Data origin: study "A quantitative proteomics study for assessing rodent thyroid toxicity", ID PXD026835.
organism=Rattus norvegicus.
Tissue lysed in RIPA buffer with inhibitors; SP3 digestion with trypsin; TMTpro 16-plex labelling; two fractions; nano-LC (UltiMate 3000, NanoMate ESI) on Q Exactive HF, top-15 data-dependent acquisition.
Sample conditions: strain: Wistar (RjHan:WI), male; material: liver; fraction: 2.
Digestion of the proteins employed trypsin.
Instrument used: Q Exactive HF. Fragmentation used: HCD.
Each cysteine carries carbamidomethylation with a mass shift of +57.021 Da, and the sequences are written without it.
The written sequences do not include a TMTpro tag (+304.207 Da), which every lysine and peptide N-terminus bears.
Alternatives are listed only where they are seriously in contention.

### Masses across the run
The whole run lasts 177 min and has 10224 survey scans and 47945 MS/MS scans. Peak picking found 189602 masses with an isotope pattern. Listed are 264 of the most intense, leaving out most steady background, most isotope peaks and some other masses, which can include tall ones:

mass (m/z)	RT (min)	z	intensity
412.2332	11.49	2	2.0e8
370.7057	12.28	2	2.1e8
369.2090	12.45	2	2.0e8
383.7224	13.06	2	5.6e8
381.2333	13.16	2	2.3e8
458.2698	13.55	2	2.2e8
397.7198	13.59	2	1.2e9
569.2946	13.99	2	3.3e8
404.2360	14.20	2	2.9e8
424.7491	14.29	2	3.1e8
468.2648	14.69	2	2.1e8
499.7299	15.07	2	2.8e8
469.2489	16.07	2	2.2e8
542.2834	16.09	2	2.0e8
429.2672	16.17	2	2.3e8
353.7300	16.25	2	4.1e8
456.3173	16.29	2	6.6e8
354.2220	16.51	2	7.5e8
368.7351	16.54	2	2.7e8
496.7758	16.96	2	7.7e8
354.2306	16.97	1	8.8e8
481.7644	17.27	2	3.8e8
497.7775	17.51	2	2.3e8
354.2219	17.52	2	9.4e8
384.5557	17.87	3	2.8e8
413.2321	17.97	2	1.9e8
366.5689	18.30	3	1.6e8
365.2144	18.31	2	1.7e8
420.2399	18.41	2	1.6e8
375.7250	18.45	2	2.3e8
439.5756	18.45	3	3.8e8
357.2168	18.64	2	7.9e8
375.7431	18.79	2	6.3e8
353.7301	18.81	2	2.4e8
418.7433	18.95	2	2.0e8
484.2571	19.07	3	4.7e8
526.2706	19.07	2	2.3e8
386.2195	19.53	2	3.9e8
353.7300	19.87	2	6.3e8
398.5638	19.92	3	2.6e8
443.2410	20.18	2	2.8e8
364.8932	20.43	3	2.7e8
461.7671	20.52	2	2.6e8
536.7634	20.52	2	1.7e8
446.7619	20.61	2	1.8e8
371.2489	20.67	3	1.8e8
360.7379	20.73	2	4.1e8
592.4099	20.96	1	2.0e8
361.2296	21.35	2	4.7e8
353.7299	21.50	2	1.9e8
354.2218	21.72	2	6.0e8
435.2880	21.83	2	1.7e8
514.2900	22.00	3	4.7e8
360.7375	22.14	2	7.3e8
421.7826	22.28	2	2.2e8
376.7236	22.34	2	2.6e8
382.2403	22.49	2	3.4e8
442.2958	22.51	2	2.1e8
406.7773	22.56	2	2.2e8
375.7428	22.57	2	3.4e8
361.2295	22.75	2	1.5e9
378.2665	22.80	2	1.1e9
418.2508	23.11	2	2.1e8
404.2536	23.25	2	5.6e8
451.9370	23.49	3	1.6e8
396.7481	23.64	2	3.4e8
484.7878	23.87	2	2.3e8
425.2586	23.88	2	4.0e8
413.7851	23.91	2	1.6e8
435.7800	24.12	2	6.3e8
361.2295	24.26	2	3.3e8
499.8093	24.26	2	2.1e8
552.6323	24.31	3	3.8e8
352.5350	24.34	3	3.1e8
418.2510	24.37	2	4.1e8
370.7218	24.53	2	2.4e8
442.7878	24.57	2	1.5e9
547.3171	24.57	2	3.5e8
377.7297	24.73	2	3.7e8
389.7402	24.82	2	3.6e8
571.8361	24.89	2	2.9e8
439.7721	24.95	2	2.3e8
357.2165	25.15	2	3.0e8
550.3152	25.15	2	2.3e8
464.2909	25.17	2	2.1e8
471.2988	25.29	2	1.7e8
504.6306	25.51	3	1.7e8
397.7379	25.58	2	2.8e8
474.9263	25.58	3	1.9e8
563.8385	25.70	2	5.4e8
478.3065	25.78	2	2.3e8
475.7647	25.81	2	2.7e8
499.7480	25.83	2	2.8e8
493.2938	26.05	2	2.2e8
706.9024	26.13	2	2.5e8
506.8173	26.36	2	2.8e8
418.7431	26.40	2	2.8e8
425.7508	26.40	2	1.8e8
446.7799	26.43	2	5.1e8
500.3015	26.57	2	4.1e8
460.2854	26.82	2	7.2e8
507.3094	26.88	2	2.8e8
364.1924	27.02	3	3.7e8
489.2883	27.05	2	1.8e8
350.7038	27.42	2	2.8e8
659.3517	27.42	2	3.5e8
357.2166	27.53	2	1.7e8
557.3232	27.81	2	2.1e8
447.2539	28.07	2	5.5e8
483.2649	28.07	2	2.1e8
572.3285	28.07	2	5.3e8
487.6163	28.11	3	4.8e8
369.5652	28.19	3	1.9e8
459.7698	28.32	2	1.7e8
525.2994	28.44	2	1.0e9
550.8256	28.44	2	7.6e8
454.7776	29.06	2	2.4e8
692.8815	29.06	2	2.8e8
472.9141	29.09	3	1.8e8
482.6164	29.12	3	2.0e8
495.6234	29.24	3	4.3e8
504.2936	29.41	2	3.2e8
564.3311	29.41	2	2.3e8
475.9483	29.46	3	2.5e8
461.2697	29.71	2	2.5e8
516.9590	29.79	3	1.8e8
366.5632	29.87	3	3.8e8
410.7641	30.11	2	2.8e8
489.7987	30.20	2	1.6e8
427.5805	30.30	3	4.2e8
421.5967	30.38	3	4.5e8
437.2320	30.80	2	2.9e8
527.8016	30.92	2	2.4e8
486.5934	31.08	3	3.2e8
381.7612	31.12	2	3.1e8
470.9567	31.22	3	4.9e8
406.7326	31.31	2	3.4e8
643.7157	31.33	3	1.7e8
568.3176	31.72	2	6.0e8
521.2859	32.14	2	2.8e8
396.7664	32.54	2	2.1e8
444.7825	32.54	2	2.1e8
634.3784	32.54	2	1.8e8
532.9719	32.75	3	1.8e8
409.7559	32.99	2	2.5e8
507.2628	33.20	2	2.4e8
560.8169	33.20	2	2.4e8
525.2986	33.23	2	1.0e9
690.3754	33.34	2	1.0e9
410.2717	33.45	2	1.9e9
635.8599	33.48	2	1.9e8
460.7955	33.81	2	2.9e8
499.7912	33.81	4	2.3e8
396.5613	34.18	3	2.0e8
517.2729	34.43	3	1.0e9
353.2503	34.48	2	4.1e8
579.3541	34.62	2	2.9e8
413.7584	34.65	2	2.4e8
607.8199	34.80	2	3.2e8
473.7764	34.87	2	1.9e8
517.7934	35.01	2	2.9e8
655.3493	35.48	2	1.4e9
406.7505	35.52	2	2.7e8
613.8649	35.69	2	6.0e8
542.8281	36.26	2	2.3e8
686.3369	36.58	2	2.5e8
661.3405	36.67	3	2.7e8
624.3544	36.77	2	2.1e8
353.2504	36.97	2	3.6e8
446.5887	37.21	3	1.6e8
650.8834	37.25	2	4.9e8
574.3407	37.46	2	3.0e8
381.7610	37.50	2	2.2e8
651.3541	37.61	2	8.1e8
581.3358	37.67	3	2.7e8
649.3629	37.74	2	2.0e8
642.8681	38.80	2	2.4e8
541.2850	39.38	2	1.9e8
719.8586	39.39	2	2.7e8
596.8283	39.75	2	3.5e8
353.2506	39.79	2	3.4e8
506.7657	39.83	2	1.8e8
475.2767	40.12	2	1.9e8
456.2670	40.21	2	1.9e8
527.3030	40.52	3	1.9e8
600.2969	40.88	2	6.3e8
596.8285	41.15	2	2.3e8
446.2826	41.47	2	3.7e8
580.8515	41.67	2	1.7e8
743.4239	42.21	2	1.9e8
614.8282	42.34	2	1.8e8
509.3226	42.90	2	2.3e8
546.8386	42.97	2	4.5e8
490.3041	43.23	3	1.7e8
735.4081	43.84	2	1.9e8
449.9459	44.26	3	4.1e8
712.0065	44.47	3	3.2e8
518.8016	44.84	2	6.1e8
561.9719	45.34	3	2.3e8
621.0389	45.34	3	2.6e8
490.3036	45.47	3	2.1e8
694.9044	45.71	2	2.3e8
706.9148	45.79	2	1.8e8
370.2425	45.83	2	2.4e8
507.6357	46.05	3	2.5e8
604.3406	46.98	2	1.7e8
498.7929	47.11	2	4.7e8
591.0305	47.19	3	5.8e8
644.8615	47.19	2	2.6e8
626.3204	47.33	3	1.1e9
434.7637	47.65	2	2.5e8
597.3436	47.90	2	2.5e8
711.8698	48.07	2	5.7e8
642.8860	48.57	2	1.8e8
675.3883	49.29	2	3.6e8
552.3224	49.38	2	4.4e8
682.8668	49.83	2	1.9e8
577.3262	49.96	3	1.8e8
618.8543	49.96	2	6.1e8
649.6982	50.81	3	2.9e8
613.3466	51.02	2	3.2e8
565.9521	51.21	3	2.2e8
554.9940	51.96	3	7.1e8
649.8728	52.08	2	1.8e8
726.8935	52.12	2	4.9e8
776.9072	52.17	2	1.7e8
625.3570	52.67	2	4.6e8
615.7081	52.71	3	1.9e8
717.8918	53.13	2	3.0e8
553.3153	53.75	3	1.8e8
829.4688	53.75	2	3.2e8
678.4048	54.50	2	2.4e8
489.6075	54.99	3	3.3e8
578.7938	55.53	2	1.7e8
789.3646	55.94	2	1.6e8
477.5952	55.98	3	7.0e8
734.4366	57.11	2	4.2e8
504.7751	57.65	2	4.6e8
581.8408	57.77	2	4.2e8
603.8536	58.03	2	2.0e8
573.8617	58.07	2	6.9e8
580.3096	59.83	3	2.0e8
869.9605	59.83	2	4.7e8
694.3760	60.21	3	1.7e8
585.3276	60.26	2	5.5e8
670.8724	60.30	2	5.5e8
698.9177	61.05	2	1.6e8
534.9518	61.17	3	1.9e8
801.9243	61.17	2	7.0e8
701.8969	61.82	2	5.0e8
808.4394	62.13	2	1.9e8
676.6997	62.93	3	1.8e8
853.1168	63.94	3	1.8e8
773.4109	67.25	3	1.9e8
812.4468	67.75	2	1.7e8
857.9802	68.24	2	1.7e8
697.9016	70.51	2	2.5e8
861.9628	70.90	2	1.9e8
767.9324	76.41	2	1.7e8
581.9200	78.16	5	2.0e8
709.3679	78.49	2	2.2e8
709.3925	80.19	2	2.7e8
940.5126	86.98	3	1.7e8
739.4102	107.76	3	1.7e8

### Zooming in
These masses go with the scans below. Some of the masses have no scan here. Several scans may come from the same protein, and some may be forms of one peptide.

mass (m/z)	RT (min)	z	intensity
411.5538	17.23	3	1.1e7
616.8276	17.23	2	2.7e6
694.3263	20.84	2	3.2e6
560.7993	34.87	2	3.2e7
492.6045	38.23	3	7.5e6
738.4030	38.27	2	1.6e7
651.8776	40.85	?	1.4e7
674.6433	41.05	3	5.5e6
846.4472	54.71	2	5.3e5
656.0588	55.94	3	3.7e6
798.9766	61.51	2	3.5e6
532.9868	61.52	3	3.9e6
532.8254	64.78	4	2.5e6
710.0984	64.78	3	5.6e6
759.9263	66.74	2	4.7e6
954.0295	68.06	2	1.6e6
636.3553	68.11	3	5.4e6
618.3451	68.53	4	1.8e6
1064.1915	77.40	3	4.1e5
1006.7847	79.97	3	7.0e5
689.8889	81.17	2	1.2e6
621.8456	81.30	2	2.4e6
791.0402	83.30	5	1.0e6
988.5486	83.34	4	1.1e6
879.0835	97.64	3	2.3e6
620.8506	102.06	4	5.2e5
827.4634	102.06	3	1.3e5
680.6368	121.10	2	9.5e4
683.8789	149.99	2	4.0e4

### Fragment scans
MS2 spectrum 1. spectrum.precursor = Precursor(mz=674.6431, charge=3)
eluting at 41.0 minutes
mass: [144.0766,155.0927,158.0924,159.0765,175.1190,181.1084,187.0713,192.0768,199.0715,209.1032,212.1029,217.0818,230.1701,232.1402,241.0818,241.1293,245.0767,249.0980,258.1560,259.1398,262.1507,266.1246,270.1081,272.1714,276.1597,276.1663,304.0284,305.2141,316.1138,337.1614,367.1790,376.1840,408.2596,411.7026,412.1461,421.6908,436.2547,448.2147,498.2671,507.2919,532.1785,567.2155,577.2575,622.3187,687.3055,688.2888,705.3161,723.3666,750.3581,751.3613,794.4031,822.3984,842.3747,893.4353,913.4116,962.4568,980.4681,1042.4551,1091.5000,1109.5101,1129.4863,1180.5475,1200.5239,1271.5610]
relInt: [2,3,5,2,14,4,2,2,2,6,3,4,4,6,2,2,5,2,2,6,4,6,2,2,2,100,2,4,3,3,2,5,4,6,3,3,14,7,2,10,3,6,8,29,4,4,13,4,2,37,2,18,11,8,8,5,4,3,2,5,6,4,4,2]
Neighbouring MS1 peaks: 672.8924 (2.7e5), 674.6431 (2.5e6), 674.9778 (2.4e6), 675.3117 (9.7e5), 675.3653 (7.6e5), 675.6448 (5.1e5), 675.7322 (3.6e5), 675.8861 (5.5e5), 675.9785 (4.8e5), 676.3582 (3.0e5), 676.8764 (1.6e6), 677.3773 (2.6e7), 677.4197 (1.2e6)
Top candidate: MADEAASEAHQEGDTR
Match probability: 99%
Other contenders: none
Identified fragments: 158.0924 (y1-NH3), 159.0765 (int(AS)), 175.1190 (y1), 181.1084 (int(AH-CO)), 187.0713 (int(AD)), 199.0715 (int(SE-H2O)), 209.1032 (int(AH)), 217.0818 (int(SE)), 245.0767 (int(DE)), 258.1560 (y2-H2O), 259.1398 (y2-NH3), 266.1246 (int(HQ)), 276.1663 (y2), 305.2141 (whole tag), 316.1138 (int(ADE)), 337.1614 (int(AHQ)), 408.2596 (a1), 421.6908 (y7^2), 436.2547 (b1), 448.2147 (y4), 507.2919 (b2), 577.2575 (y5), 622.3187 (b3), 687.3055 (y6-H2O), 688.2888 (y6-NH3), 705.3161 (y6), 723.3666 (a4), 751.3613 (b4), 794.4031 (a5), 822.3984 (b5), 842.3747 (y7), 893.4353 (b6), 913.4116 (y8), 962.4568 (b7-H2O), 980.4681 (b7), 1042.4551 (y9), 1091.5000 (b8-H2O), 1109.5101 (b8), 1129.4863 (y10), 1180.5475 (b9), 1200.5239 (y11), 1271.5610 (y12)

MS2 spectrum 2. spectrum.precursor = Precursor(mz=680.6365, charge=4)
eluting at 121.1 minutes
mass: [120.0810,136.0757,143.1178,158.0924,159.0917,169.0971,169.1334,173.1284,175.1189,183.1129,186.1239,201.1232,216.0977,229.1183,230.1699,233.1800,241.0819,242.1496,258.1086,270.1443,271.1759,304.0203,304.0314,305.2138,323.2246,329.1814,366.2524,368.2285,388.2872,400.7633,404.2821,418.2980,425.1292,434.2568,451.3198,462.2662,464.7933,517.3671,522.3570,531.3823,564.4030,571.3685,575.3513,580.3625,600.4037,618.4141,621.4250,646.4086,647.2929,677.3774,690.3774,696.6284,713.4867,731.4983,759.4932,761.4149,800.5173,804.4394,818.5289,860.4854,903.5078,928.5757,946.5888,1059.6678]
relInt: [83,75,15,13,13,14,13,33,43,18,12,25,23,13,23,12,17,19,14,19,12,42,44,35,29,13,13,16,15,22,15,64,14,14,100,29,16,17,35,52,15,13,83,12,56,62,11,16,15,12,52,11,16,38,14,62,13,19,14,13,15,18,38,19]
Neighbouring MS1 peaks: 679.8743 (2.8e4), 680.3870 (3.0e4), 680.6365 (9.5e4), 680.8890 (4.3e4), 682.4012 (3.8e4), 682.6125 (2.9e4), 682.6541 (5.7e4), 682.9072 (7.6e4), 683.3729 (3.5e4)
Top candidate: IISLSQLLQEDSLNVADLSSLR picked at isotope +1
Match probability: 98%
Other contenders: none
Identified fragments: 158.0924 (y1-NH3), 173.1284 (int(IS-CO)), 175.1189 (y1), 183.1129 (int(IS-H2O)), 201.1232 (int(IS)), 216.0977 (int(SQ)), 229.1183 (int(DL)), 242.1496 (int(QL)), 258.1086 (int(QE)), 271.1759 (y2-NH3), 305.2138 (whole tag), 329.1814 (int(LSQ)), 418.2980 (b1), 462.2662 (y4), 531.3823 (b2), 575.3513 (y5), 600.4037 (b3-H2O), 618.4141 (b3), 690.3774 (y6), 713.4867 (b4-H2O), 731.4983 (b4), 761.4149 (y7), 800.5173 (b5-H2O), 818.5289 (b5), 860.4854 (y8), 928.5757 (b6-H2O), 946.5888 (b6), 1059.6678 (b7)

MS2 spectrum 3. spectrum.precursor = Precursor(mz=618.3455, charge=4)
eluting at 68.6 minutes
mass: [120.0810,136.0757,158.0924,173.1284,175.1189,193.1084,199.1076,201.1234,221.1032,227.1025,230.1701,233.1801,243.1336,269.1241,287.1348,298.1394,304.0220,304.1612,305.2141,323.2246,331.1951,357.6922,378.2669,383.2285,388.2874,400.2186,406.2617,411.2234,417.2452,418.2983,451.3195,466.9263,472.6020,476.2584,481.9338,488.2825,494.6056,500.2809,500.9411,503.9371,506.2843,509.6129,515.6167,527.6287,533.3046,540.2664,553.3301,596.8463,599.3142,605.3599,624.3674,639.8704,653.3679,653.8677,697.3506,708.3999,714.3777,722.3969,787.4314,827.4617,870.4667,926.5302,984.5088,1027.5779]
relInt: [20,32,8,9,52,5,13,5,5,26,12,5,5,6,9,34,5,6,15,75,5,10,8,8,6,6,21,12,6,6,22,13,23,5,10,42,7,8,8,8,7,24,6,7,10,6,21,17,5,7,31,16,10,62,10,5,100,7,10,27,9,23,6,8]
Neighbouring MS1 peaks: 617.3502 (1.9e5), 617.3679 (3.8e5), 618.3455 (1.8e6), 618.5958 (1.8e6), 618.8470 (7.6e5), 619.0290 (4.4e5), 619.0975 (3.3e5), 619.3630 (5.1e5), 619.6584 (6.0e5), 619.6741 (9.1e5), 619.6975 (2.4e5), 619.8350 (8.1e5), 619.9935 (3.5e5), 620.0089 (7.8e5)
Top candidate: unassigned

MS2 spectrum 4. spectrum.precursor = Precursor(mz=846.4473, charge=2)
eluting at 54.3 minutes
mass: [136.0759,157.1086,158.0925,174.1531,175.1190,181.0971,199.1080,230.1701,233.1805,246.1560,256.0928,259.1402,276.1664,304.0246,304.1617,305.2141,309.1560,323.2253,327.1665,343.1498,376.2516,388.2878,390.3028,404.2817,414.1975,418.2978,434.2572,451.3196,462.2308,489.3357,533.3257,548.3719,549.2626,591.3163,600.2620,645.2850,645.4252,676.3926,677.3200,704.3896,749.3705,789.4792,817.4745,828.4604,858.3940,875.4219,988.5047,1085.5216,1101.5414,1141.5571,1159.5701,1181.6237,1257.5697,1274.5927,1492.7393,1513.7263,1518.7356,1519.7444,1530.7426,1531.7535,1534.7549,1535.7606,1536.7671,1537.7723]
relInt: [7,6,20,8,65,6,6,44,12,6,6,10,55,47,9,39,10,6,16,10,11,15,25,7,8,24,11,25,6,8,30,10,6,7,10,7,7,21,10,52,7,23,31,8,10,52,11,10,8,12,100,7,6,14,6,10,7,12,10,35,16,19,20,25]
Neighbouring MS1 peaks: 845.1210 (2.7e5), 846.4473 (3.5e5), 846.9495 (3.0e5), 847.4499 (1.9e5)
Top candidate: LDGNLPTQSGETR
Match probability: 99%
Other contenders: none
Identified fragments: 157.1086 (y1-H2O), 158.0925 (y1-NH3), 175.1190 (y1), 181.0971 (int(PT-H2O)), 199.1080 (int(PT)), 259.1402 (y2-NH3), 276.1664 (y2), 305.2141 (whole tag), 309.1560 (int(PTQ-H2O)), 327.1665 (int(PTQ)), 390.3028 (a1), 414.1975 (int(PTQS)), 418.2978 (b1), 462.2308 (y4), 533.3257 (b2), 549.2626 (y5), 600.2620 (int(PTQSGE)), 676.3926 (a4), 677.3200 (y6), 704.3896 (b4), 789.4792 (a5), 817.4745 (b5), 858.3940 (y8-NH3), 875.4219 (y8), 988.5047 (y9), 1085.5216 (y10-NH3), 1141.5571 (y11-H2O), 1159.5701 (y11), 1257.5697 (y12-NH3), 1274.5927 (y12)

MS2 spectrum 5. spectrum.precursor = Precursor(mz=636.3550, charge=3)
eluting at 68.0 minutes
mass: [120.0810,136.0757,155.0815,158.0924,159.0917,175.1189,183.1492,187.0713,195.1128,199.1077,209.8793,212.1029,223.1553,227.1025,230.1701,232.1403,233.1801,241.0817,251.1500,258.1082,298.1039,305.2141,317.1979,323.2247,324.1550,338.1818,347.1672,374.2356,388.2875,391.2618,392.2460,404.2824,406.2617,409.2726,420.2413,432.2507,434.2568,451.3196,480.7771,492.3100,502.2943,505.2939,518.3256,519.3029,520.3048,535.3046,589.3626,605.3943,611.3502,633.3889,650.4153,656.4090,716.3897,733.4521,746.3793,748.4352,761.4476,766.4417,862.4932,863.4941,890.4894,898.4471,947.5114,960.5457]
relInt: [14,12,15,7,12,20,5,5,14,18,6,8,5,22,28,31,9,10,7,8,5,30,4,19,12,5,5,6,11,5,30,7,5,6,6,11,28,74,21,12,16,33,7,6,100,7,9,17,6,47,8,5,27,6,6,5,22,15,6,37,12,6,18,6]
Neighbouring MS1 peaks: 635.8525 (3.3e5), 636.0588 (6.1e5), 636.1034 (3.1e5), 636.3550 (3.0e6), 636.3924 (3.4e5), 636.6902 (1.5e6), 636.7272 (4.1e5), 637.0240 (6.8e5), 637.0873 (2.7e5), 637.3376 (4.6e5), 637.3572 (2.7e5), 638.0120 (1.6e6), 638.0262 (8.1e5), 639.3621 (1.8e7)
Top candidate: SQLQEGPPEWK
Match probability: 99%
Other contenders: none
Identified fragments: 155.0815 (int(GP)), 159.0917 (immonium W), 187.0713 (int(EG)), 195.1128 (int(PP)), 199.1077 (int(PE-CO)), 227.1025 (int(PE)), 258.1082 (int(QE)), 305.2141 (whole tag), 324.1550 (int(PPE)), 392.2460 (b1), 432.2507 (y4^2), 451.3196 (y1), 480.7771 (y5^2), 492.3100 (a2), 502.2943 (b2-H2O), 520.3048 (b2), 605.3943 (a3), 633.3889 (b3), 733.4521 (a4), 748.4352 (y3-H2O), 761.4476 (b4), 766.4417 (y3), 862.4932 (a5), 863.4941 (y4), 890.4894 (b5), 947.5114 (b6), 960.5457 (y5)

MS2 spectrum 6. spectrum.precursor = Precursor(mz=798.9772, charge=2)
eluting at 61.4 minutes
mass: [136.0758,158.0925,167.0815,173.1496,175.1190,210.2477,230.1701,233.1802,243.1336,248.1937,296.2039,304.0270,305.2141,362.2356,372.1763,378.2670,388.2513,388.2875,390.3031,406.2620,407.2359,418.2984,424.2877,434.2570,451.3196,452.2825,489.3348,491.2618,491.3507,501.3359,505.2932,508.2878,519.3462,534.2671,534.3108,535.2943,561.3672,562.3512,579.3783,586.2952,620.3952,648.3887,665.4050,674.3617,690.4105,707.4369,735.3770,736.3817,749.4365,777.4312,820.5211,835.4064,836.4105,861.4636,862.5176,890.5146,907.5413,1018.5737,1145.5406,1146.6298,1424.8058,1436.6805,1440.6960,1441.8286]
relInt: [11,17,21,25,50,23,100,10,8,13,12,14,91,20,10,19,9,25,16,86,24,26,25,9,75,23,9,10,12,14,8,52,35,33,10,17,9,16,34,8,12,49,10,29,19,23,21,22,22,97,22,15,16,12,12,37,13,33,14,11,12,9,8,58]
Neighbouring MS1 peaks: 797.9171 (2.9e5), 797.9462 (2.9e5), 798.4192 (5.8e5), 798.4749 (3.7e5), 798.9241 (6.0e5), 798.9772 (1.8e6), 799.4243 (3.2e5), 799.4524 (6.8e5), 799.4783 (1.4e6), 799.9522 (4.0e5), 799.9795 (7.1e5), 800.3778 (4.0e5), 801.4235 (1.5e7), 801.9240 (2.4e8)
Top candidate: TIEELQQK
Match probability: 99%
Other contenders: none
Identified fragments: 305.2141 (whole tag), 372.1763 (int(IEE)), 378.2670 (a1), 406.2620 (b1), 451.3196 (y1), 491.3507 (a2), 501.3359 (b2-H2O), 519.3462 (b2), 561.3672 (y2-H2O), 562.3512 (y2-NH3), 579.3783 (y2), 620.3952 (a3), 648.3887 (b3), 690.4105 (y3-NH3), 707.4369 (y3), 749.4365 (a4), 777.4312 (b4), 820.5211 (y4), 862.5176 (a5), 890.5146 (b5), 1018.5737 (b6), 1146.6298 (b7)

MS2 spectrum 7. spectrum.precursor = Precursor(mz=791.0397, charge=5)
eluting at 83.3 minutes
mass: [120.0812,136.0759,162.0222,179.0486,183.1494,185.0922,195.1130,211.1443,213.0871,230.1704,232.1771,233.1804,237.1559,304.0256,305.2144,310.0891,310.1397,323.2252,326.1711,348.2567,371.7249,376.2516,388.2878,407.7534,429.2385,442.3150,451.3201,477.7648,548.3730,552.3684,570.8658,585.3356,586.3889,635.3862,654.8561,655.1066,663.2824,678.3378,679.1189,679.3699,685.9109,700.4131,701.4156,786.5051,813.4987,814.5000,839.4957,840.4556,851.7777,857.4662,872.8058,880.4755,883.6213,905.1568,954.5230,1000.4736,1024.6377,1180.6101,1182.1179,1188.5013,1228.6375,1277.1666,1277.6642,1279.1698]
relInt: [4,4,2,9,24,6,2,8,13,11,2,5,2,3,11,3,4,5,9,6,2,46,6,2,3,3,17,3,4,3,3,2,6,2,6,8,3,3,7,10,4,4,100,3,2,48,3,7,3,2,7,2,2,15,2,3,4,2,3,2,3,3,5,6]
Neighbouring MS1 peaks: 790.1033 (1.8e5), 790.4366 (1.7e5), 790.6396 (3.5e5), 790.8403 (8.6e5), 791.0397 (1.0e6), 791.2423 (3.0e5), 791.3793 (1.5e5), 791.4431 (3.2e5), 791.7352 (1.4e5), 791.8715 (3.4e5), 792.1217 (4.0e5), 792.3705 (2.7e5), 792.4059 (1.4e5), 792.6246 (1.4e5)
Top candidate: APLDIPIPDPPPKDDEMETEQEKK picked at isotope +2
Match probability: 99%
Other contenders: none
Identified fragments: 183.1494 (int(PL-CO)), 185.0922 (int(PD-CO)), 195.1130 (int(PP)), 211.1443 (int(PL)), 213.0871 (int(PD)), 305.2144 (whole tag), 310.1397 (int(PDP)), 326.1711 (int(PLD)), 348.2567 (a1), 376.2516 (b1), 442.3150 (y2^2), 451.3201 (y1), 570.8658 (y4^2), 586.3889 (b3), 635.3862 (y5^2), 685.9109 (y6^2), 701.4156 (b4), 786.5051 (a5), 814.5000 (b5), 839.4957 (int(PPPKD)), 840.4556 (y13^3), 857.4662 (int(PPKDD)), 872.8058 (y14^3), 880.4755 (y9^2), 883.6213 (y2), 905.1568 (y15^3), 954.5230 (int(PPPKDD)), 1024.6377 (b7)

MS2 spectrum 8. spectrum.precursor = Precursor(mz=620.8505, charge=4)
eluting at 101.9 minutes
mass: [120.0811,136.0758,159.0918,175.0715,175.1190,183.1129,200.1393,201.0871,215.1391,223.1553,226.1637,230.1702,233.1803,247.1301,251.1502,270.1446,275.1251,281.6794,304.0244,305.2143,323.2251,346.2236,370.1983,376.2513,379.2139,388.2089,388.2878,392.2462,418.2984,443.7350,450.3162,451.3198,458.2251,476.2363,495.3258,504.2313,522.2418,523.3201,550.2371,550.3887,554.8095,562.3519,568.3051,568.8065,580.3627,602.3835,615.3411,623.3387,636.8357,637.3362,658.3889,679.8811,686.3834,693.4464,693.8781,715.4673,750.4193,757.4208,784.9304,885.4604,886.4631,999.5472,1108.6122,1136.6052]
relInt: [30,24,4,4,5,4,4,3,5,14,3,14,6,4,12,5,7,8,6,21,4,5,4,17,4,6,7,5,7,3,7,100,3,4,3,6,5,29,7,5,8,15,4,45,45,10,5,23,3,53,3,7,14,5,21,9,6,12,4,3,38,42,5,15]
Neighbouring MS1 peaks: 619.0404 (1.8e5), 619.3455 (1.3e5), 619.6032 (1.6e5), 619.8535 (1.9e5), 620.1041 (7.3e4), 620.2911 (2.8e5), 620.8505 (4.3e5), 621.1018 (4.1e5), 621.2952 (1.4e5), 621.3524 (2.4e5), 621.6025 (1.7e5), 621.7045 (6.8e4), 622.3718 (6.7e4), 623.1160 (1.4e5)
Top candidate: AFYAELHHIISSNLEK
Match probability: 99%
Other contenders: none
Identified fragments: 120.0811 (immonium F), 136.0758 (immonium Y), 175.0715 (int(SS)), 201.0871 (int(AE)), 223.1553 (int(LH-CO)), 226.1637 (y1^2), 247.1301 (int(HH-CO)), 251.1502 (int(LH)), 275.1251 (int(HH)), 281.6794 (y2-H2O^2), 305.2143 (whole tag), 376.2513 (b1), 388.2089 (int(LHH)), 451.3198 (y1), 495.3258 (a2), 523.3201 (b2), 562.3519 (y2-H2O), 568.8065 (b7^2), 580.3627 (y2), 637.3362 (b8^2), 658.3889 (a3), 686.3834 (b3), 693.4464 (y3), 693.8781 (b9^2), 750.4193 (b10^2), 757.4208 (b4), 784.9304 (b11-H2O^2), 885.4604 (b13-H2O^2), 886.4631 (b5), 999.5472 (b6), 1108.6122 (a7), 1136.6052 (b7)

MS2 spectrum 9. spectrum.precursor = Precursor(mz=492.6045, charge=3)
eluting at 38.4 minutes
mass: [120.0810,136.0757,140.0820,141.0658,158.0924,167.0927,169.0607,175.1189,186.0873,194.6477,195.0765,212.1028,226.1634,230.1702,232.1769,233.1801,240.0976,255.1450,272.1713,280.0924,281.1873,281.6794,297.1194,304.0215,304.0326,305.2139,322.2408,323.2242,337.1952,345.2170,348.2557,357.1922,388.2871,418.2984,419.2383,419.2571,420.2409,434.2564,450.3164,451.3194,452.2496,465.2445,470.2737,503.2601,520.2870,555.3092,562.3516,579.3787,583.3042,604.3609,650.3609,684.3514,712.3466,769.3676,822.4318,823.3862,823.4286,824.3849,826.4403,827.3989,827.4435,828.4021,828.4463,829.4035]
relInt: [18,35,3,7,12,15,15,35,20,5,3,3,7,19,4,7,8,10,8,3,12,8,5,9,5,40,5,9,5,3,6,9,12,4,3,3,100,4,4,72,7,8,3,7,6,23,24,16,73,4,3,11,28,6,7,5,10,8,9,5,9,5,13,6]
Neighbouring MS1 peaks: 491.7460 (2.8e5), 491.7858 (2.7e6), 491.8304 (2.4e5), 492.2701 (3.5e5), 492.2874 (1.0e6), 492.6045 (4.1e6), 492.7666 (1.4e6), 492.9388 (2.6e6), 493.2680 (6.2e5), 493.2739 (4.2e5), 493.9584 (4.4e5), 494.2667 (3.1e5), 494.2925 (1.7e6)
Top candidate: DYEGQQK
Match probability: 98%
Other contenders: none
Identified fragments: 136.0757 (immonium Y), 158.0924 (int(GQ-CO)), 186.0873 (int(GQ)), 226.1634 (y1^2), 281.6794 (y2-NH3^2), 305.2139 (whole tag), 420.2409 (b1), 451.3194 (y1), 555.3092 (a2), 562.3516 (y2-NH3), 579.3787 (y2), 583.3042 (b2), 684.3514 (a3), 712.3466 (b3), 769.3676 (b4)

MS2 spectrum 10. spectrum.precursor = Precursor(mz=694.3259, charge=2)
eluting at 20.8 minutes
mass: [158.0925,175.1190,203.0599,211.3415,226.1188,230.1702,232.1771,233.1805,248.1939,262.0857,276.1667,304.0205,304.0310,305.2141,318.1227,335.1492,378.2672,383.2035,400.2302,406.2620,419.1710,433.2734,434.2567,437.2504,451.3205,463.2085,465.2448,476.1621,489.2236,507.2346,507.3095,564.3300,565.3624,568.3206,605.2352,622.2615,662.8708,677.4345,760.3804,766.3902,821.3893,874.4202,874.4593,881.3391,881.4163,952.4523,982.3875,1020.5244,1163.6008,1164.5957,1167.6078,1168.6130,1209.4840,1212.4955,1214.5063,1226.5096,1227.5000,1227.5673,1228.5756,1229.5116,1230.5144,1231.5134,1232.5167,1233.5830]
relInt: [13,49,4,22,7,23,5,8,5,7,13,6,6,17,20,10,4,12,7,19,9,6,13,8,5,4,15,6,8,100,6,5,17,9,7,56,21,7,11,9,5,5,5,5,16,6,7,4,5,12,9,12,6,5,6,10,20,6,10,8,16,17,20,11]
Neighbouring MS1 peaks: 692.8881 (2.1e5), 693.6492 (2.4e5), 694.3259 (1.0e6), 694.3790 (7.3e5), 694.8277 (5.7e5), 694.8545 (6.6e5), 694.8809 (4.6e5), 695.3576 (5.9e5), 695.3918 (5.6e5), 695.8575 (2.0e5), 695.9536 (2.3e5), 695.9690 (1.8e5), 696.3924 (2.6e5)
Top candidate: TTGSDDATCR
Match probability: 99%
Other contenders: none
Identified fragments: 158.0925 (y1-NH3), 175.1190 (y1), 262.0857 (int(TC)), 305.2141 (whole tag), 318.1227 (y2-NH3), 335.1492 (y2), 378.2672 (a1), 406.2620 (b1), 419.1710 (y3-NH3), 489.2236 (y4-H2O), 507.2346 (y4), 507.3095 (b2), 564.3300 (b3), 605.2352 (y5-NH3), 622.2615 (y5), 766.3902 (b5), 881.3391 (y8), 881.4163 (b6), 952.4523 (b7), 982.3875 (y9)

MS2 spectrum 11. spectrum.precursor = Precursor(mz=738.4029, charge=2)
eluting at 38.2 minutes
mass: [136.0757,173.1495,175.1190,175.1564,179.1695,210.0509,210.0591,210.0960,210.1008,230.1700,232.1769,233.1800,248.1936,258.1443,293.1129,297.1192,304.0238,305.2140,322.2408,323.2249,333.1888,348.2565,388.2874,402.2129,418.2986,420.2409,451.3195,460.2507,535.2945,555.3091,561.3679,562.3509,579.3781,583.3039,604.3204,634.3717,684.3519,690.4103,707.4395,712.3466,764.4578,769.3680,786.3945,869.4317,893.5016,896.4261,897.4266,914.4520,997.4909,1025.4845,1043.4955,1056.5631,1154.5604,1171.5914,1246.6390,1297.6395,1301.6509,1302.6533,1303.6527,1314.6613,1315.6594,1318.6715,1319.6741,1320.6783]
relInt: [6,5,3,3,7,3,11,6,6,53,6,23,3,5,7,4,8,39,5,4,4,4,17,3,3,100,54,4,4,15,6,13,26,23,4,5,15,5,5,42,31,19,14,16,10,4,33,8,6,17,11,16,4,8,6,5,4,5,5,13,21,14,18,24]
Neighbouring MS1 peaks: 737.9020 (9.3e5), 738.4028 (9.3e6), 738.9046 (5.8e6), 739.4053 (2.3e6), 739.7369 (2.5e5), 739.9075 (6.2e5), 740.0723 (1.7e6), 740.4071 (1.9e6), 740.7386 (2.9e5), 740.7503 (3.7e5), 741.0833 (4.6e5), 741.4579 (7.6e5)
Same neutral mass as scan 9, in a different charge state and at about the same time. Recurring here: scan 9's b1, b2, b3, b4, y1 and y2.
Top candidate: DYEGQQK
Match probability: 99%
Other contenders: none
Identified fragments: 136.0757 (immonium Y), 293.1129 (int(YE)), 305.2140 (whole tag), 420.2409 (b1), 451.3195 (y1), 555.3091 (a2), 561.3679 (y2-H2O), 562.3509 (y2-NH3), 579.3781 (y2), 583.3039 (b2), 684.3519 (a3), 690.4103 (y3-NH3), 707.4395 (y3), 712.3466 (b3), 764.4578 (y4), 769.3680 (b4), 869.4317 (a5), 893.5016 (y5), 897.4266 (b5), 997.4909 (a6), 1025.4845 (b6), 1056.5631 (y6)

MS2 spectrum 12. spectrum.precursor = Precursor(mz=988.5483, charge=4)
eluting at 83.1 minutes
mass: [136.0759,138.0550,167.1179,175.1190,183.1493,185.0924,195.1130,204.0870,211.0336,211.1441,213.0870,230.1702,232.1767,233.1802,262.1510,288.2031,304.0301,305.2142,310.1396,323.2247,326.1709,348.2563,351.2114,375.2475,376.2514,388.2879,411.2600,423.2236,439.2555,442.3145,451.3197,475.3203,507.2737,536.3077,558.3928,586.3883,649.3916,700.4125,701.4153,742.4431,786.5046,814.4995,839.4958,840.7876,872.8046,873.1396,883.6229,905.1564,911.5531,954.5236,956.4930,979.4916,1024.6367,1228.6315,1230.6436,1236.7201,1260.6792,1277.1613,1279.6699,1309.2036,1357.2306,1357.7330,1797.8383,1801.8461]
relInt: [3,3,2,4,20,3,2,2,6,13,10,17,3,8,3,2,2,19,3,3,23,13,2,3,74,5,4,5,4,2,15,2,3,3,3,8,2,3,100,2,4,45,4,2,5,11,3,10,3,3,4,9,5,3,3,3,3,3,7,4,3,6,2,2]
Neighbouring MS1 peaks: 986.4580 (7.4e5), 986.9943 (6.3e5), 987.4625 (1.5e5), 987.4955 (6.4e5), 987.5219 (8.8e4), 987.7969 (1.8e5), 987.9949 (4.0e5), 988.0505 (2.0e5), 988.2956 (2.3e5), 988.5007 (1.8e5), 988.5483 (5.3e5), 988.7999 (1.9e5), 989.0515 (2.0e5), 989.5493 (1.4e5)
Top candidate: APLDIPIPDPPPKDDEMETEQEKK picked at isotope +2
Match probability: 90%
Other contenders: none
Identified fragments: 167.1179 (int(PP-CO)), 183.1493 (int(PL-CO)), 185.0924 (int(PD-CO)), 195.1130 (int(PP)), 211.1441 (int(PL)), 213.0870 (int(PD)), 305.2142 (whole tag), 310.1396 (int(PDP)), 326.1709 (int(PLD)), 348.2563 (a1), 376.2514 (b1), 423.2236 (int(PIPD)), 439.2555 (int(PLDI)), 442.3145 (y2^2), 451.3197 (y1), 536.3077 (int(PLDIP)), 558.3928 (a3), 586.3883 (b3), 649.3916 (int(PLDIPI)), 701.4153 (b4), 742.4431 (int(PPKD)), 786.5046 (a5), 814.4995 (b5), 839.4958 (int(PPPKD)), 872.8046 (y14^3), 873.1396 (y14^3 iso1), 883.6229 (y2), 905.1564 (y15^3), 911.5531 (b6), 954.5236 (int(PPPKDD)), 1024.6367 (b7), 1236.7201 (b9), 1357.2306 (y15^2), 1357.7330 (y15^2 iso1)

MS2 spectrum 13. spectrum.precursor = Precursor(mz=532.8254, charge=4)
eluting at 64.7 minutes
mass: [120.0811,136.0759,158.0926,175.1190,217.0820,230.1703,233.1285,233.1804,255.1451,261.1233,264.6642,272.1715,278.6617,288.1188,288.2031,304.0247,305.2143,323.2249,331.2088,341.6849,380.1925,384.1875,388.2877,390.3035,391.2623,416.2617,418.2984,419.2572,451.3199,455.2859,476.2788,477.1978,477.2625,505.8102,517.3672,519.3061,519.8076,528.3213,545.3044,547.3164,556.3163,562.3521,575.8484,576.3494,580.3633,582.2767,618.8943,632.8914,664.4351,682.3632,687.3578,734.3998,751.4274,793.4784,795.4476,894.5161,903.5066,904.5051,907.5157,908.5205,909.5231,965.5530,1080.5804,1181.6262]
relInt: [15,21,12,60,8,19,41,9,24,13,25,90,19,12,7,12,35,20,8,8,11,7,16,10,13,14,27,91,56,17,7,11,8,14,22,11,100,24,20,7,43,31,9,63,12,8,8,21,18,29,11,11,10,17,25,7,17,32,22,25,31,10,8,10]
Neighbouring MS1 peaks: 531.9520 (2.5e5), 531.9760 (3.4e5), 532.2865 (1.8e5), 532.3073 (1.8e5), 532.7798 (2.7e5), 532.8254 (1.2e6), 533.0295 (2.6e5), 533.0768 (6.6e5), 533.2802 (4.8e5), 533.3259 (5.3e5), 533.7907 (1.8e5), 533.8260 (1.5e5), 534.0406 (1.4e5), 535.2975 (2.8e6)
Top candidate: GDKELLIGNEK
Match probability: 99%
Other contenders: none
Identified fragments: 305.2143 (whole tag), 451.3199 (y1), 455.2859 (b3^2), 477.2625 (b2), 519.8076 (b4^2), 528.3213 (prec-H2O^4), 562.3521 (y2-H2O), 576.3494 (b5^2), 580.3633 (y2), 632.8914 (b6^2), 734.3998 (y4-NH3), 751.4274 (y4)

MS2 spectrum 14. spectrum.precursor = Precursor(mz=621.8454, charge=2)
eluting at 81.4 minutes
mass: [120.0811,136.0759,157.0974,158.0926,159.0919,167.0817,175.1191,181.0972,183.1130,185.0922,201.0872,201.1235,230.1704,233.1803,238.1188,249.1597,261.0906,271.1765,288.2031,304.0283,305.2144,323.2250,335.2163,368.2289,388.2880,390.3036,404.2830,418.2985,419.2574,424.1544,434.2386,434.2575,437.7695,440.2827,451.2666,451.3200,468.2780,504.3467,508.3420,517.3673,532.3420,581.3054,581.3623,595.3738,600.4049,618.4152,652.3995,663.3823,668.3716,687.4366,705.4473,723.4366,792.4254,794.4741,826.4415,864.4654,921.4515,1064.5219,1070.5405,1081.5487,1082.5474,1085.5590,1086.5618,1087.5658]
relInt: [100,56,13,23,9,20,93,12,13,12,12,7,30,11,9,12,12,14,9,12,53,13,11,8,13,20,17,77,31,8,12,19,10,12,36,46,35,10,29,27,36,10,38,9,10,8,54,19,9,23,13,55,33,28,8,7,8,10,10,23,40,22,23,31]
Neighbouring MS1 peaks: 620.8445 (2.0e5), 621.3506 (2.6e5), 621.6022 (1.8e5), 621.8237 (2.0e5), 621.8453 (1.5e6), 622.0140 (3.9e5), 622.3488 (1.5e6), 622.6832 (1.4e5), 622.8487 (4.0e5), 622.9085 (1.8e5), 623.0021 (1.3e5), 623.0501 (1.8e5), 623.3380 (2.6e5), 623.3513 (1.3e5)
Top candidate: NIMEYLR
Match probability: 99%
Other contenders: none
Identified fragments: 136.0759 (immonium Y), 158.0926 (y1-NH3), 175.1191 (y1), 271.1765 (y2-NH3), 288.2031 (y2), 305.2144 (whole tag), 419.2574 (b1), 424.1544 (int(MEY)), 434.2386 (y3-NH3), 451.2666 (y3), 504.3467 (a2), 532.3420 (b2), 663.3823 (b3), 792.4254 (b4)

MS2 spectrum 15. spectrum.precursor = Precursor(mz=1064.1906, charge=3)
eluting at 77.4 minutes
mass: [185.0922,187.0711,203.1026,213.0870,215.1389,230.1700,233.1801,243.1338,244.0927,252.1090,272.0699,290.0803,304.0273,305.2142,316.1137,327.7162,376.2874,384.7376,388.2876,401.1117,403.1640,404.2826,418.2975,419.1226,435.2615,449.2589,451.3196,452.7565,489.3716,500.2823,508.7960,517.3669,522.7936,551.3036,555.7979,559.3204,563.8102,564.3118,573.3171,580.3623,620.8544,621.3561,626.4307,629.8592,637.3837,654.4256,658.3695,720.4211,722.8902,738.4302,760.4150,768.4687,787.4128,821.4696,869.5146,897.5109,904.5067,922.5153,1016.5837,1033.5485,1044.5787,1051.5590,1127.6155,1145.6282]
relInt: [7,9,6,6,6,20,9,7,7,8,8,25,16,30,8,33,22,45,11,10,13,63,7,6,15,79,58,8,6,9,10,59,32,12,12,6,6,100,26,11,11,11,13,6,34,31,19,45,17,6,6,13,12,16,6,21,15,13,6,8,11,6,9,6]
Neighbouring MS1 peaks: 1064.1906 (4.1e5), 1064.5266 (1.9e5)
Top candidate: VLSNEPAASAAEEEVEDDALVRASTLEA
Match probability: 35%
Other contenders: VLDCCHSFCVECLAHLSLVSPARR, probability 15%
Different peptides fit this precursor.
Identified fragments under the best match: 305.2142 (whole tag), 376.2874 (a1), 404.2826 (b1), 489.3716 (a2), 517.3669 (b2), 564.3118 (y11-H2O^2), 573.3171 (y11^2), 1127.6155 (y11-H2O), 1145.6282 (y11)

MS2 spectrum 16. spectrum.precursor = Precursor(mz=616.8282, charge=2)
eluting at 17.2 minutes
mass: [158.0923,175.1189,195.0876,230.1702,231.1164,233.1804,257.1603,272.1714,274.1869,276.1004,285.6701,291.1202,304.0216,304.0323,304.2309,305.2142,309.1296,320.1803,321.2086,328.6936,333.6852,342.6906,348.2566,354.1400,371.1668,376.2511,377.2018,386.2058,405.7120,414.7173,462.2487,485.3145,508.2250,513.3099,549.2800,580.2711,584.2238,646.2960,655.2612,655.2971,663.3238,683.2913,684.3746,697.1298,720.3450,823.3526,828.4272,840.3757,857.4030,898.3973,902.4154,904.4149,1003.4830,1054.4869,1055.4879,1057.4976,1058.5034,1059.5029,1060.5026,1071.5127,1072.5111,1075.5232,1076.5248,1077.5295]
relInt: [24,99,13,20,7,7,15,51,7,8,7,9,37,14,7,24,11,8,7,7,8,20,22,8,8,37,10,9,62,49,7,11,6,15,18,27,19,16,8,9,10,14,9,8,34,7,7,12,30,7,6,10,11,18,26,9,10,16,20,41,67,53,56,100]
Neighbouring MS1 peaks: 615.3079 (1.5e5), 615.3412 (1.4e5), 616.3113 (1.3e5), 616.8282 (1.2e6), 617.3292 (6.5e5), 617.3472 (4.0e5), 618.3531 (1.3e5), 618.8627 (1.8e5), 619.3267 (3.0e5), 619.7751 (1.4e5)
Top candidate: AHGNSGMVR
Match probability: 99%
Other contenders: none
Identified fragments: 158.0923 (y1-NH3), 175.1189 (y1), 257.1603 (y2-NH3), 274.1869 (y2), 276.1004 (int(SGM)), 305.2142 (whole tag), 309.1296 (int(HGN)), 333.6852 (b4-H2O^2), 342.6906 (b4^2), 348.2566 (a1), 376.2511 (b1), 377.2018 (b5-H2O^2), 386.2058 (b5^2), 405.7120 (b6-H2O^2), 414.7173 (b6^2), 462.2487 (y4), 485.3145 (a2), 513.3099 (b2), 549.2800 (y5), 646.2960 (y6-NH3), 663.3238 (y6), 684.3746 (b4), 720.3450 (y7), 828.4272 (b6), 840.3757 (y8-NH3), 857.4030 (y8)

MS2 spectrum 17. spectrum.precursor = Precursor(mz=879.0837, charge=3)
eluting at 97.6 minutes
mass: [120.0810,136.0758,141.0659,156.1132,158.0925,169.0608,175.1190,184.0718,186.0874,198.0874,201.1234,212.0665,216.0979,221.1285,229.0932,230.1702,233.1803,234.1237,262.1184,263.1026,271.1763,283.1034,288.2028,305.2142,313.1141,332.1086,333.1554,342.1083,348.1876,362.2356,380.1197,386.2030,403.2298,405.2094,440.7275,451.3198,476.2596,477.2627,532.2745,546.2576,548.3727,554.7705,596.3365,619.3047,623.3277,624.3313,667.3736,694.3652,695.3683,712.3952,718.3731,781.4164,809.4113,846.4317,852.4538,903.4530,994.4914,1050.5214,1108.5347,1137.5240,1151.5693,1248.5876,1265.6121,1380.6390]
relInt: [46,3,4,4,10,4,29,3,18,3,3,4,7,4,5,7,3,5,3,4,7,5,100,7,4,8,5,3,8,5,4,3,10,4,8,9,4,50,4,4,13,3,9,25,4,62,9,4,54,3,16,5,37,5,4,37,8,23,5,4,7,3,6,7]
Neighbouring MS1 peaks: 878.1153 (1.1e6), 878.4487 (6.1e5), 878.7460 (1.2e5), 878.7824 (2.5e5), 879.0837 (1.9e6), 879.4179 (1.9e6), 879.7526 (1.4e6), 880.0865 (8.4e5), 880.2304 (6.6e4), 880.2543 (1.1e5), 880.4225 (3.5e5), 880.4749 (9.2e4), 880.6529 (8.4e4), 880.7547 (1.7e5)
Top candidate: GDFANANNFDNTFGQVSEDLR
Match probability: 99%
Other contenders: none
Identified fragments: 120.0810 (immonium F), 158.0925 (y1-NH3), 175.1190 (y1), 186.0874 (int(AN)), 198.0874 (int(NT-H2O)), 216.0979 (int(NT)), 229.0932 (int(NN)), 234.1237 (int(NF-CO)), 262.1184 (int(NF)), 263.1026 (int(DF)), 271.1763 (y2-NH3), 288.2028 (y2), 305.2142 (whole tag), 332.1086 (int(SED)), 333.1554 (int(FAN)), 362.2356 (b1), 386.2030 (y3-NH3), 403.2298 (y3), 477.2627 (b2), 532.2745 (y4), 596.3365 (a3), 619.3047 (y5), 624.3313 (b3), 667.3736 (a4), 695.3683 (b4), 718.3731 (y6), 781.4164 (a5), 809.4113 (b5), 846.4317 (y7), 903.4530 (y8), 994.4914 (b7), 1050.5214 (y9), 1108.5347 (b8), 1151.5693 (y10), 1248.5876 (y11-NH3), 1265.6121 (y11), 1380.6390 (y12)

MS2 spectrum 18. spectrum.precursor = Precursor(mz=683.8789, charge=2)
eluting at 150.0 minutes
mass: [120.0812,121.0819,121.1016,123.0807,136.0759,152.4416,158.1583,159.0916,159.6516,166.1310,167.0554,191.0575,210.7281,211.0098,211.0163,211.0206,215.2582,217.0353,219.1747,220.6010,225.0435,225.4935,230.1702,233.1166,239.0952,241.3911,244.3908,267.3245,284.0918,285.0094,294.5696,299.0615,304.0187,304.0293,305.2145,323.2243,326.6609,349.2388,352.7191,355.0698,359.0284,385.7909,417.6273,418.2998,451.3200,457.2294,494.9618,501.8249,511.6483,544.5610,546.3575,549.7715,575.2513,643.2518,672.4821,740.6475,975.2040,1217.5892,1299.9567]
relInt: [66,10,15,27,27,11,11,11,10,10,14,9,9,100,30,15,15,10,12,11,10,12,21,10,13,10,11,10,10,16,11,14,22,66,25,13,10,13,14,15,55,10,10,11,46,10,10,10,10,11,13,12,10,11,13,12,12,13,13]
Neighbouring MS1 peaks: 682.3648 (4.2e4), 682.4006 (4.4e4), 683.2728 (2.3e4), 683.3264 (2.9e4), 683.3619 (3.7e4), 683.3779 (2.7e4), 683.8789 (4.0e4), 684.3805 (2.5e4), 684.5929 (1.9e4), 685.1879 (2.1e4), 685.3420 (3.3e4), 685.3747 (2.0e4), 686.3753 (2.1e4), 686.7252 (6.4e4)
Top candidate: unknown

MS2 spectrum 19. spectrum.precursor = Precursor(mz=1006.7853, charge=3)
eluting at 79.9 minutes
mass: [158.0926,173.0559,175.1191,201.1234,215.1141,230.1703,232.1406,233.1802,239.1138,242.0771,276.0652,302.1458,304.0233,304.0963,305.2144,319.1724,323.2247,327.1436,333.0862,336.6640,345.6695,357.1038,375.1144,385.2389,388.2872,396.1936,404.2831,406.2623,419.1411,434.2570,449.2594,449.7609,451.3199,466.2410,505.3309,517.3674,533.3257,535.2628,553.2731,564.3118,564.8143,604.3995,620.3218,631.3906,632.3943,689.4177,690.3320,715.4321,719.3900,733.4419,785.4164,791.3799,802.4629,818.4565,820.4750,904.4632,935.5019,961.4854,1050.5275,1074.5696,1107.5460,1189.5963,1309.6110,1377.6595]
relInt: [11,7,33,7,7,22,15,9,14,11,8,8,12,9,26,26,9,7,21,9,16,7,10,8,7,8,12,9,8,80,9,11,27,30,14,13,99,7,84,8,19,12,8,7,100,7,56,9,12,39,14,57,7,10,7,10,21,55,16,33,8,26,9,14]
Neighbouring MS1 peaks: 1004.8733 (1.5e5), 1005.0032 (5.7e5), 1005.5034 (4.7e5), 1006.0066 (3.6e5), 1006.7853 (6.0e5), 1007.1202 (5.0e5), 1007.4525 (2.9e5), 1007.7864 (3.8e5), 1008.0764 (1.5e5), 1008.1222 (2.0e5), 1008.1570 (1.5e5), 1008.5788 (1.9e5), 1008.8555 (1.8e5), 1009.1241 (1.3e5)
Top candidate: EVVTSDDGSDCGDGMDLGLTHSFSGR
Match probability: 99%
Other contenders: none
Identified fragments: 158.0926 (y1-NH3), 173.0559 (int(DG)), 175.1191 (y1), 201.1234 (int(VT)), 215.1141 (y2-NH3), 232.1406 (y2), 239.1138 (int(TH)), 276.0652 (int(DC)), 302.1458 (y3-NH3), 304.0963 (int(DGM)), 305.2144 (whole tag), 319.1724 (y3), 333.0862 (int(DCG)), 336.6640 (y6-H2O^2), 345.6695 (y6^2), 375.1144 (int(SDDG)), 396.1936 (y7^2), 406.2623 (a1), 419.1411 (int(TSDD)), 434.2570 (b1), 466.2410 (y4), 505.3309 (a2), 533.3257 (b2), 535.2628 (y5-H2O), 553.2731 (y5), 604.3995 (a3), 632.3943 (b3), 690.3320 (y6), 715.4321 (b4-H2O), 733.4419 (b4), 791.3799 (y7), 802.4629 (b5-H2O), 820.4750 (b5), 904.4632 (y8), 935.5019 (b6), 961.4854 (y9), 1050.5275 (b7), 1074.5696 (y10), 1107.5460 (b8), 1189.5963 (y11), 1309.6110 (b10), 1377.6595 (y13)

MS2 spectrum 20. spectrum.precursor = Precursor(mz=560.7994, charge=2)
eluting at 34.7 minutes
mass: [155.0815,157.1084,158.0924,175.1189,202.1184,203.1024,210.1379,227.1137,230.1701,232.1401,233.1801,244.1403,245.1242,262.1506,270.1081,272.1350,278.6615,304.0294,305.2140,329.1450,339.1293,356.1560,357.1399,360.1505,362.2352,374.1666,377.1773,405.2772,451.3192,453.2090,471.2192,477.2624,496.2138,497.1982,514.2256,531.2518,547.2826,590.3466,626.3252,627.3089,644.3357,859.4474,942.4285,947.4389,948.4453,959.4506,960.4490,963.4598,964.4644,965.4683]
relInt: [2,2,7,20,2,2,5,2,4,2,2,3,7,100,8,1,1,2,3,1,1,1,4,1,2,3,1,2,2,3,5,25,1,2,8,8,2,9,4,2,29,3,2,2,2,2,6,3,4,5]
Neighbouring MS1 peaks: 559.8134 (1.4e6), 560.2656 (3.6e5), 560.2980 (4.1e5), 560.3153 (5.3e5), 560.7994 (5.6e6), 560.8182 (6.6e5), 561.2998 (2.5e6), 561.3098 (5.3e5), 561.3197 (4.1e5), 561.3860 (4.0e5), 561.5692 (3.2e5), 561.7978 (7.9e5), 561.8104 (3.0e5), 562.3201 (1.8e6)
Top candidate: GDLPGDSR
Match probability: 99%
Other contenders: none
Identified fragments: 155.0815 (int(PG)), 157.1084 (y1-H2O), 158.0924 (y1-NH3), 175.1189 (y1), 244.1403 (y2-H2O), 245.1242 (y2-NH3), 262.1506 (y2), 270.1081 (int(PGD)), 305.2140 (whole tag), 357.1399 (int(PGDS)), 360.1505 (y3-NH3), 362.2352 (b1), 377.1773 (y3), 477.2624 (b2), 514.2256 (y5-NH3), 531.2518 (y5), 590.3466 (b3), 626.3252 (y6-H2O), 627.3089 (y6-NH3), 644.3357 (y6), 859.4474 (b6)

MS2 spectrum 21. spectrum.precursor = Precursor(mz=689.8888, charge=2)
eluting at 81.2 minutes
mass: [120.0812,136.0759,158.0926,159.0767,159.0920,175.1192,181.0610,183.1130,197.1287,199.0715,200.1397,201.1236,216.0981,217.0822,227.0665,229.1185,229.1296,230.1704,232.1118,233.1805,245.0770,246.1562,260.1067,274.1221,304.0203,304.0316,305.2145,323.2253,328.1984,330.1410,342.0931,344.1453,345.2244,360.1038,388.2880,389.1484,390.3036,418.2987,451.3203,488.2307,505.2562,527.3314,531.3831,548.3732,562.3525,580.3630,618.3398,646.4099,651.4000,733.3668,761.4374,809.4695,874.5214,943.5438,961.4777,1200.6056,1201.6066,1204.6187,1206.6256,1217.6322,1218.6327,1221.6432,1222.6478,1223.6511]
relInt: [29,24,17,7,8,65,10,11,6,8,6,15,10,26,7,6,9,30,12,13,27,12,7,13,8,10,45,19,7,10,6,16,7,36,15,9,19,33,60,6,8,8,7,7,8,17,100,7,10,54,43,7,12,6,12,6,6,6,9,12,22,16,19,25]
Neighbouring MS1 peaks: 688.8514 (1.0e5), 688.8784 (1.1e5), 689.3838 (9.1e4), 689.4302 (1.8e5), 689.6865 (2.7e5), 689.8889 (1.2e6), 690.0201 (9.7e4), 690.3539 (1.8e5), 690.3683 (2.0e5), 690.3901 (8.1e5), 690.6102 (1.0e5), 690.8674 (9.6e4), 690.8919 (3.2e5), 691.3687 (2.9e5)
Top candidate: ILDDICVAR
Match probability: 99%
Other contenders: none
Identified fragments: 158.0926 (y1-NH3), 175.1192 (y1), 229.1296 (y2-NH3), 246.1562 (y2), 305.2145 (whole tag), 328.1984 (y3-NH3), 344.1453 (int(LDD)), 345.2244 (y3), 389.1484 (int(DIC)), 390.3036 (a1), 418.2987 (b1), 488.2307 (y4-NH3), 505.2562 (y4), 531.3831 (b2), 618.3398 (y5), 646.4099 (b3), 733.3668 (y6), 761.4374 (b4), 874.5214 (b5), 961.4777 (y8)

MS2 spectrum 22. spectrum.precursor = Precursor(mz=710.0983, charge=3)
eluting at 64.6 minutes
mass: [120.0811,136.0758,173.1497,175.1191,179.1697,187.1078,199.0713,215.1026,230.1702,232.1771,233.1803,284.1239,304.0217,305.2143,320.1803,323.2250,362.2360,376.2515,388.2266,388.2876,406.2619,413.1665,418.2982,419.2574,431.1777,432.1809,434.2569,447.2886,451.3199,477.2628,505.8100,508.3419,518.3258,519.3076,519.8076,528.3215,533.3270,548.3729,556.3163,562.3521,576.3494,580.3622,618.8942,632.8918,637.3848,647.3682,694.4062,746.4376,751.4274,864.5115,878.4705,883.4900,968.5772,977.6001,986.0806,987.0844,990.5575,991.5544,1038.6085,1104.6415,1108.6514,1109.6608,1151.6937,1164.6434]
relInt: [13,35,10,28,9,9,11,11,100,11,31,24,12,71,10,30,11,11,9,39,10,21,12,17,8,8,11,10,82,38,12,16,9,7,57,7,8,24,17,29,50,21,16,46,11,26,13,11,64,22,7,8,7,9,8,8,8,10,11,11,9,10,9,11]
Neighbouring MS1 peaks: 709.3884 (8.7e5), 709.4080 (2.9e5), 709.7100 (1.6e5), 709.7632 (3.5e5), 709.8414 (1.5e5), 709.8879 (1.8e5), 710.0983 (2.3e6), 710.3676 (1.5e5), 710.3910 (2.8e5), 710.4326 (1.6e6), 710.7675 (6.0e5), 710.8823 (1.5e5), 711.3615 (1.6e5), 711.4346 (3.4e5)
The same neutral mass as scan 13, at another charge and at about the same time. Recurring here: scan 13's b2, b4^2, b5^2, b6^2, y1, y2 and y4.
Top candidate: GDKELLIGNEK
Match probability: 99%
Other contenders: none
Identified fragments: 305.2143 (whole tag), 362.2360 (b1), 451.3199 (y1), 477.2628 (b2), 519.8076 (b4^2), 562.3521 (y2-H2O), 576.3494 (b5^2), 580.3622 (y2), 632.8918 (b6^2), 694.4062 (y3), 751.4274 (y4), 864.5115 (y5), 977.6001 (y6), 1038.6085 (b4), 1151.6937 (b5)

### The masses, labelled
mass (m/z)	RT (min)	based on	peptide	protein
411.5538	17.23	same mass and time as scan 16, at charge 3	AHGNSGMVR	Rpl35a
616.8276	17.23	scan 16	AHGNSGMVR	Rpl35a
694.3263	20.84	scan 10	TTGSDDATCR	Gnb2
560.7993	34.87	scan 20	GDLPGDSR	Fga
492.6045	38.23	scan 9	DYEGQQK	Fga
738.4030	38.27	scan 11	DYEGQQK	Fga
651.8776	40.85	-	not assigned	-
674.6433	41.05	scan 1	MADEAASEAHQEGDTR	Fga
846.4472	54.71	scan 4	LDGNLPTQSGETR	Tbcd
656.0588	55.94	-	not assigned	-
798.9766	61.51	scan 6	TIEELQQK	-
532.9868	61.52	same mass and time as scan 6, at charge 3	TIEELQQK	-
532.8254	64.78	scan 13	GDKELLIGNEK	Fga
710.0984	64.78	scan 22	GDKELLIGNEK	Fga
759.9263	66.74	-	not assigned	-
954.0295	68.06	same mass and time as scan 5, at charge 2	SQLQEGPPEWK	Fga
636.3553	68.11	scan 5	SQLQEGPPEWK	Fga
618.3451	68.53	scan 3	not assigned	-
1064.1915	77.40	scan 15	VLSNEPAASAAEEEVEDDALVRASTLEA (only a guess)	Tbcd, if the peptide is right
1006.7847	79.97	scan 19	EVVTSDDGSDCGDGMDLGLTHSFSGR	Fga
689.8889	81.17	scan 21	ILDDICVAR	Kars1
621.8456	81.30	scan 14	NIMEYLR	Fga
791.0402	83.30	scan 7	APLDIPIPDPPPKDDEMETEQEKK picked at isotope +2	Psme2
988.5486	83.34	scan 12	APLDIPIPDPPPKDDEMETEQEKK picked at isotope +2	Psme2
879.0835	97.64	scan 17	GDFANANNFDNTFGQVSEDLR	Fga
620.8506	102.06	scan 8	AFYAELHHIISSNLEK	Psme2
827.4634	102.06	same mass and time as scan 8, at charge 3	AFYAELHHIISSNLEK	Psme2
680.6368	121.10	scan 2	IISLSQLLQEDSLNVADLSSLR picked at isotope +1	Psme2
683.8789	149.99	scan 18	not assigned	-

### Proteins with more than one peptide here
- Scans 1, 5, 9, 11, 13, 14, 17, 19, 20 and 22: 8 peptides of Fibrinogen alpha chain (Fga, P06399). These scans cover residues 109-136, 197-203, 240-250, 273-280, 381-391, 424-449 and 520-535 of its 782 residues.
- Scans 2, 7, 8 and 12: 3 peptides of Proteasome activator complex subunit 2 (Psme2, Q63798). These scans cover residues 40-85 and 210-225 of its 238 residues.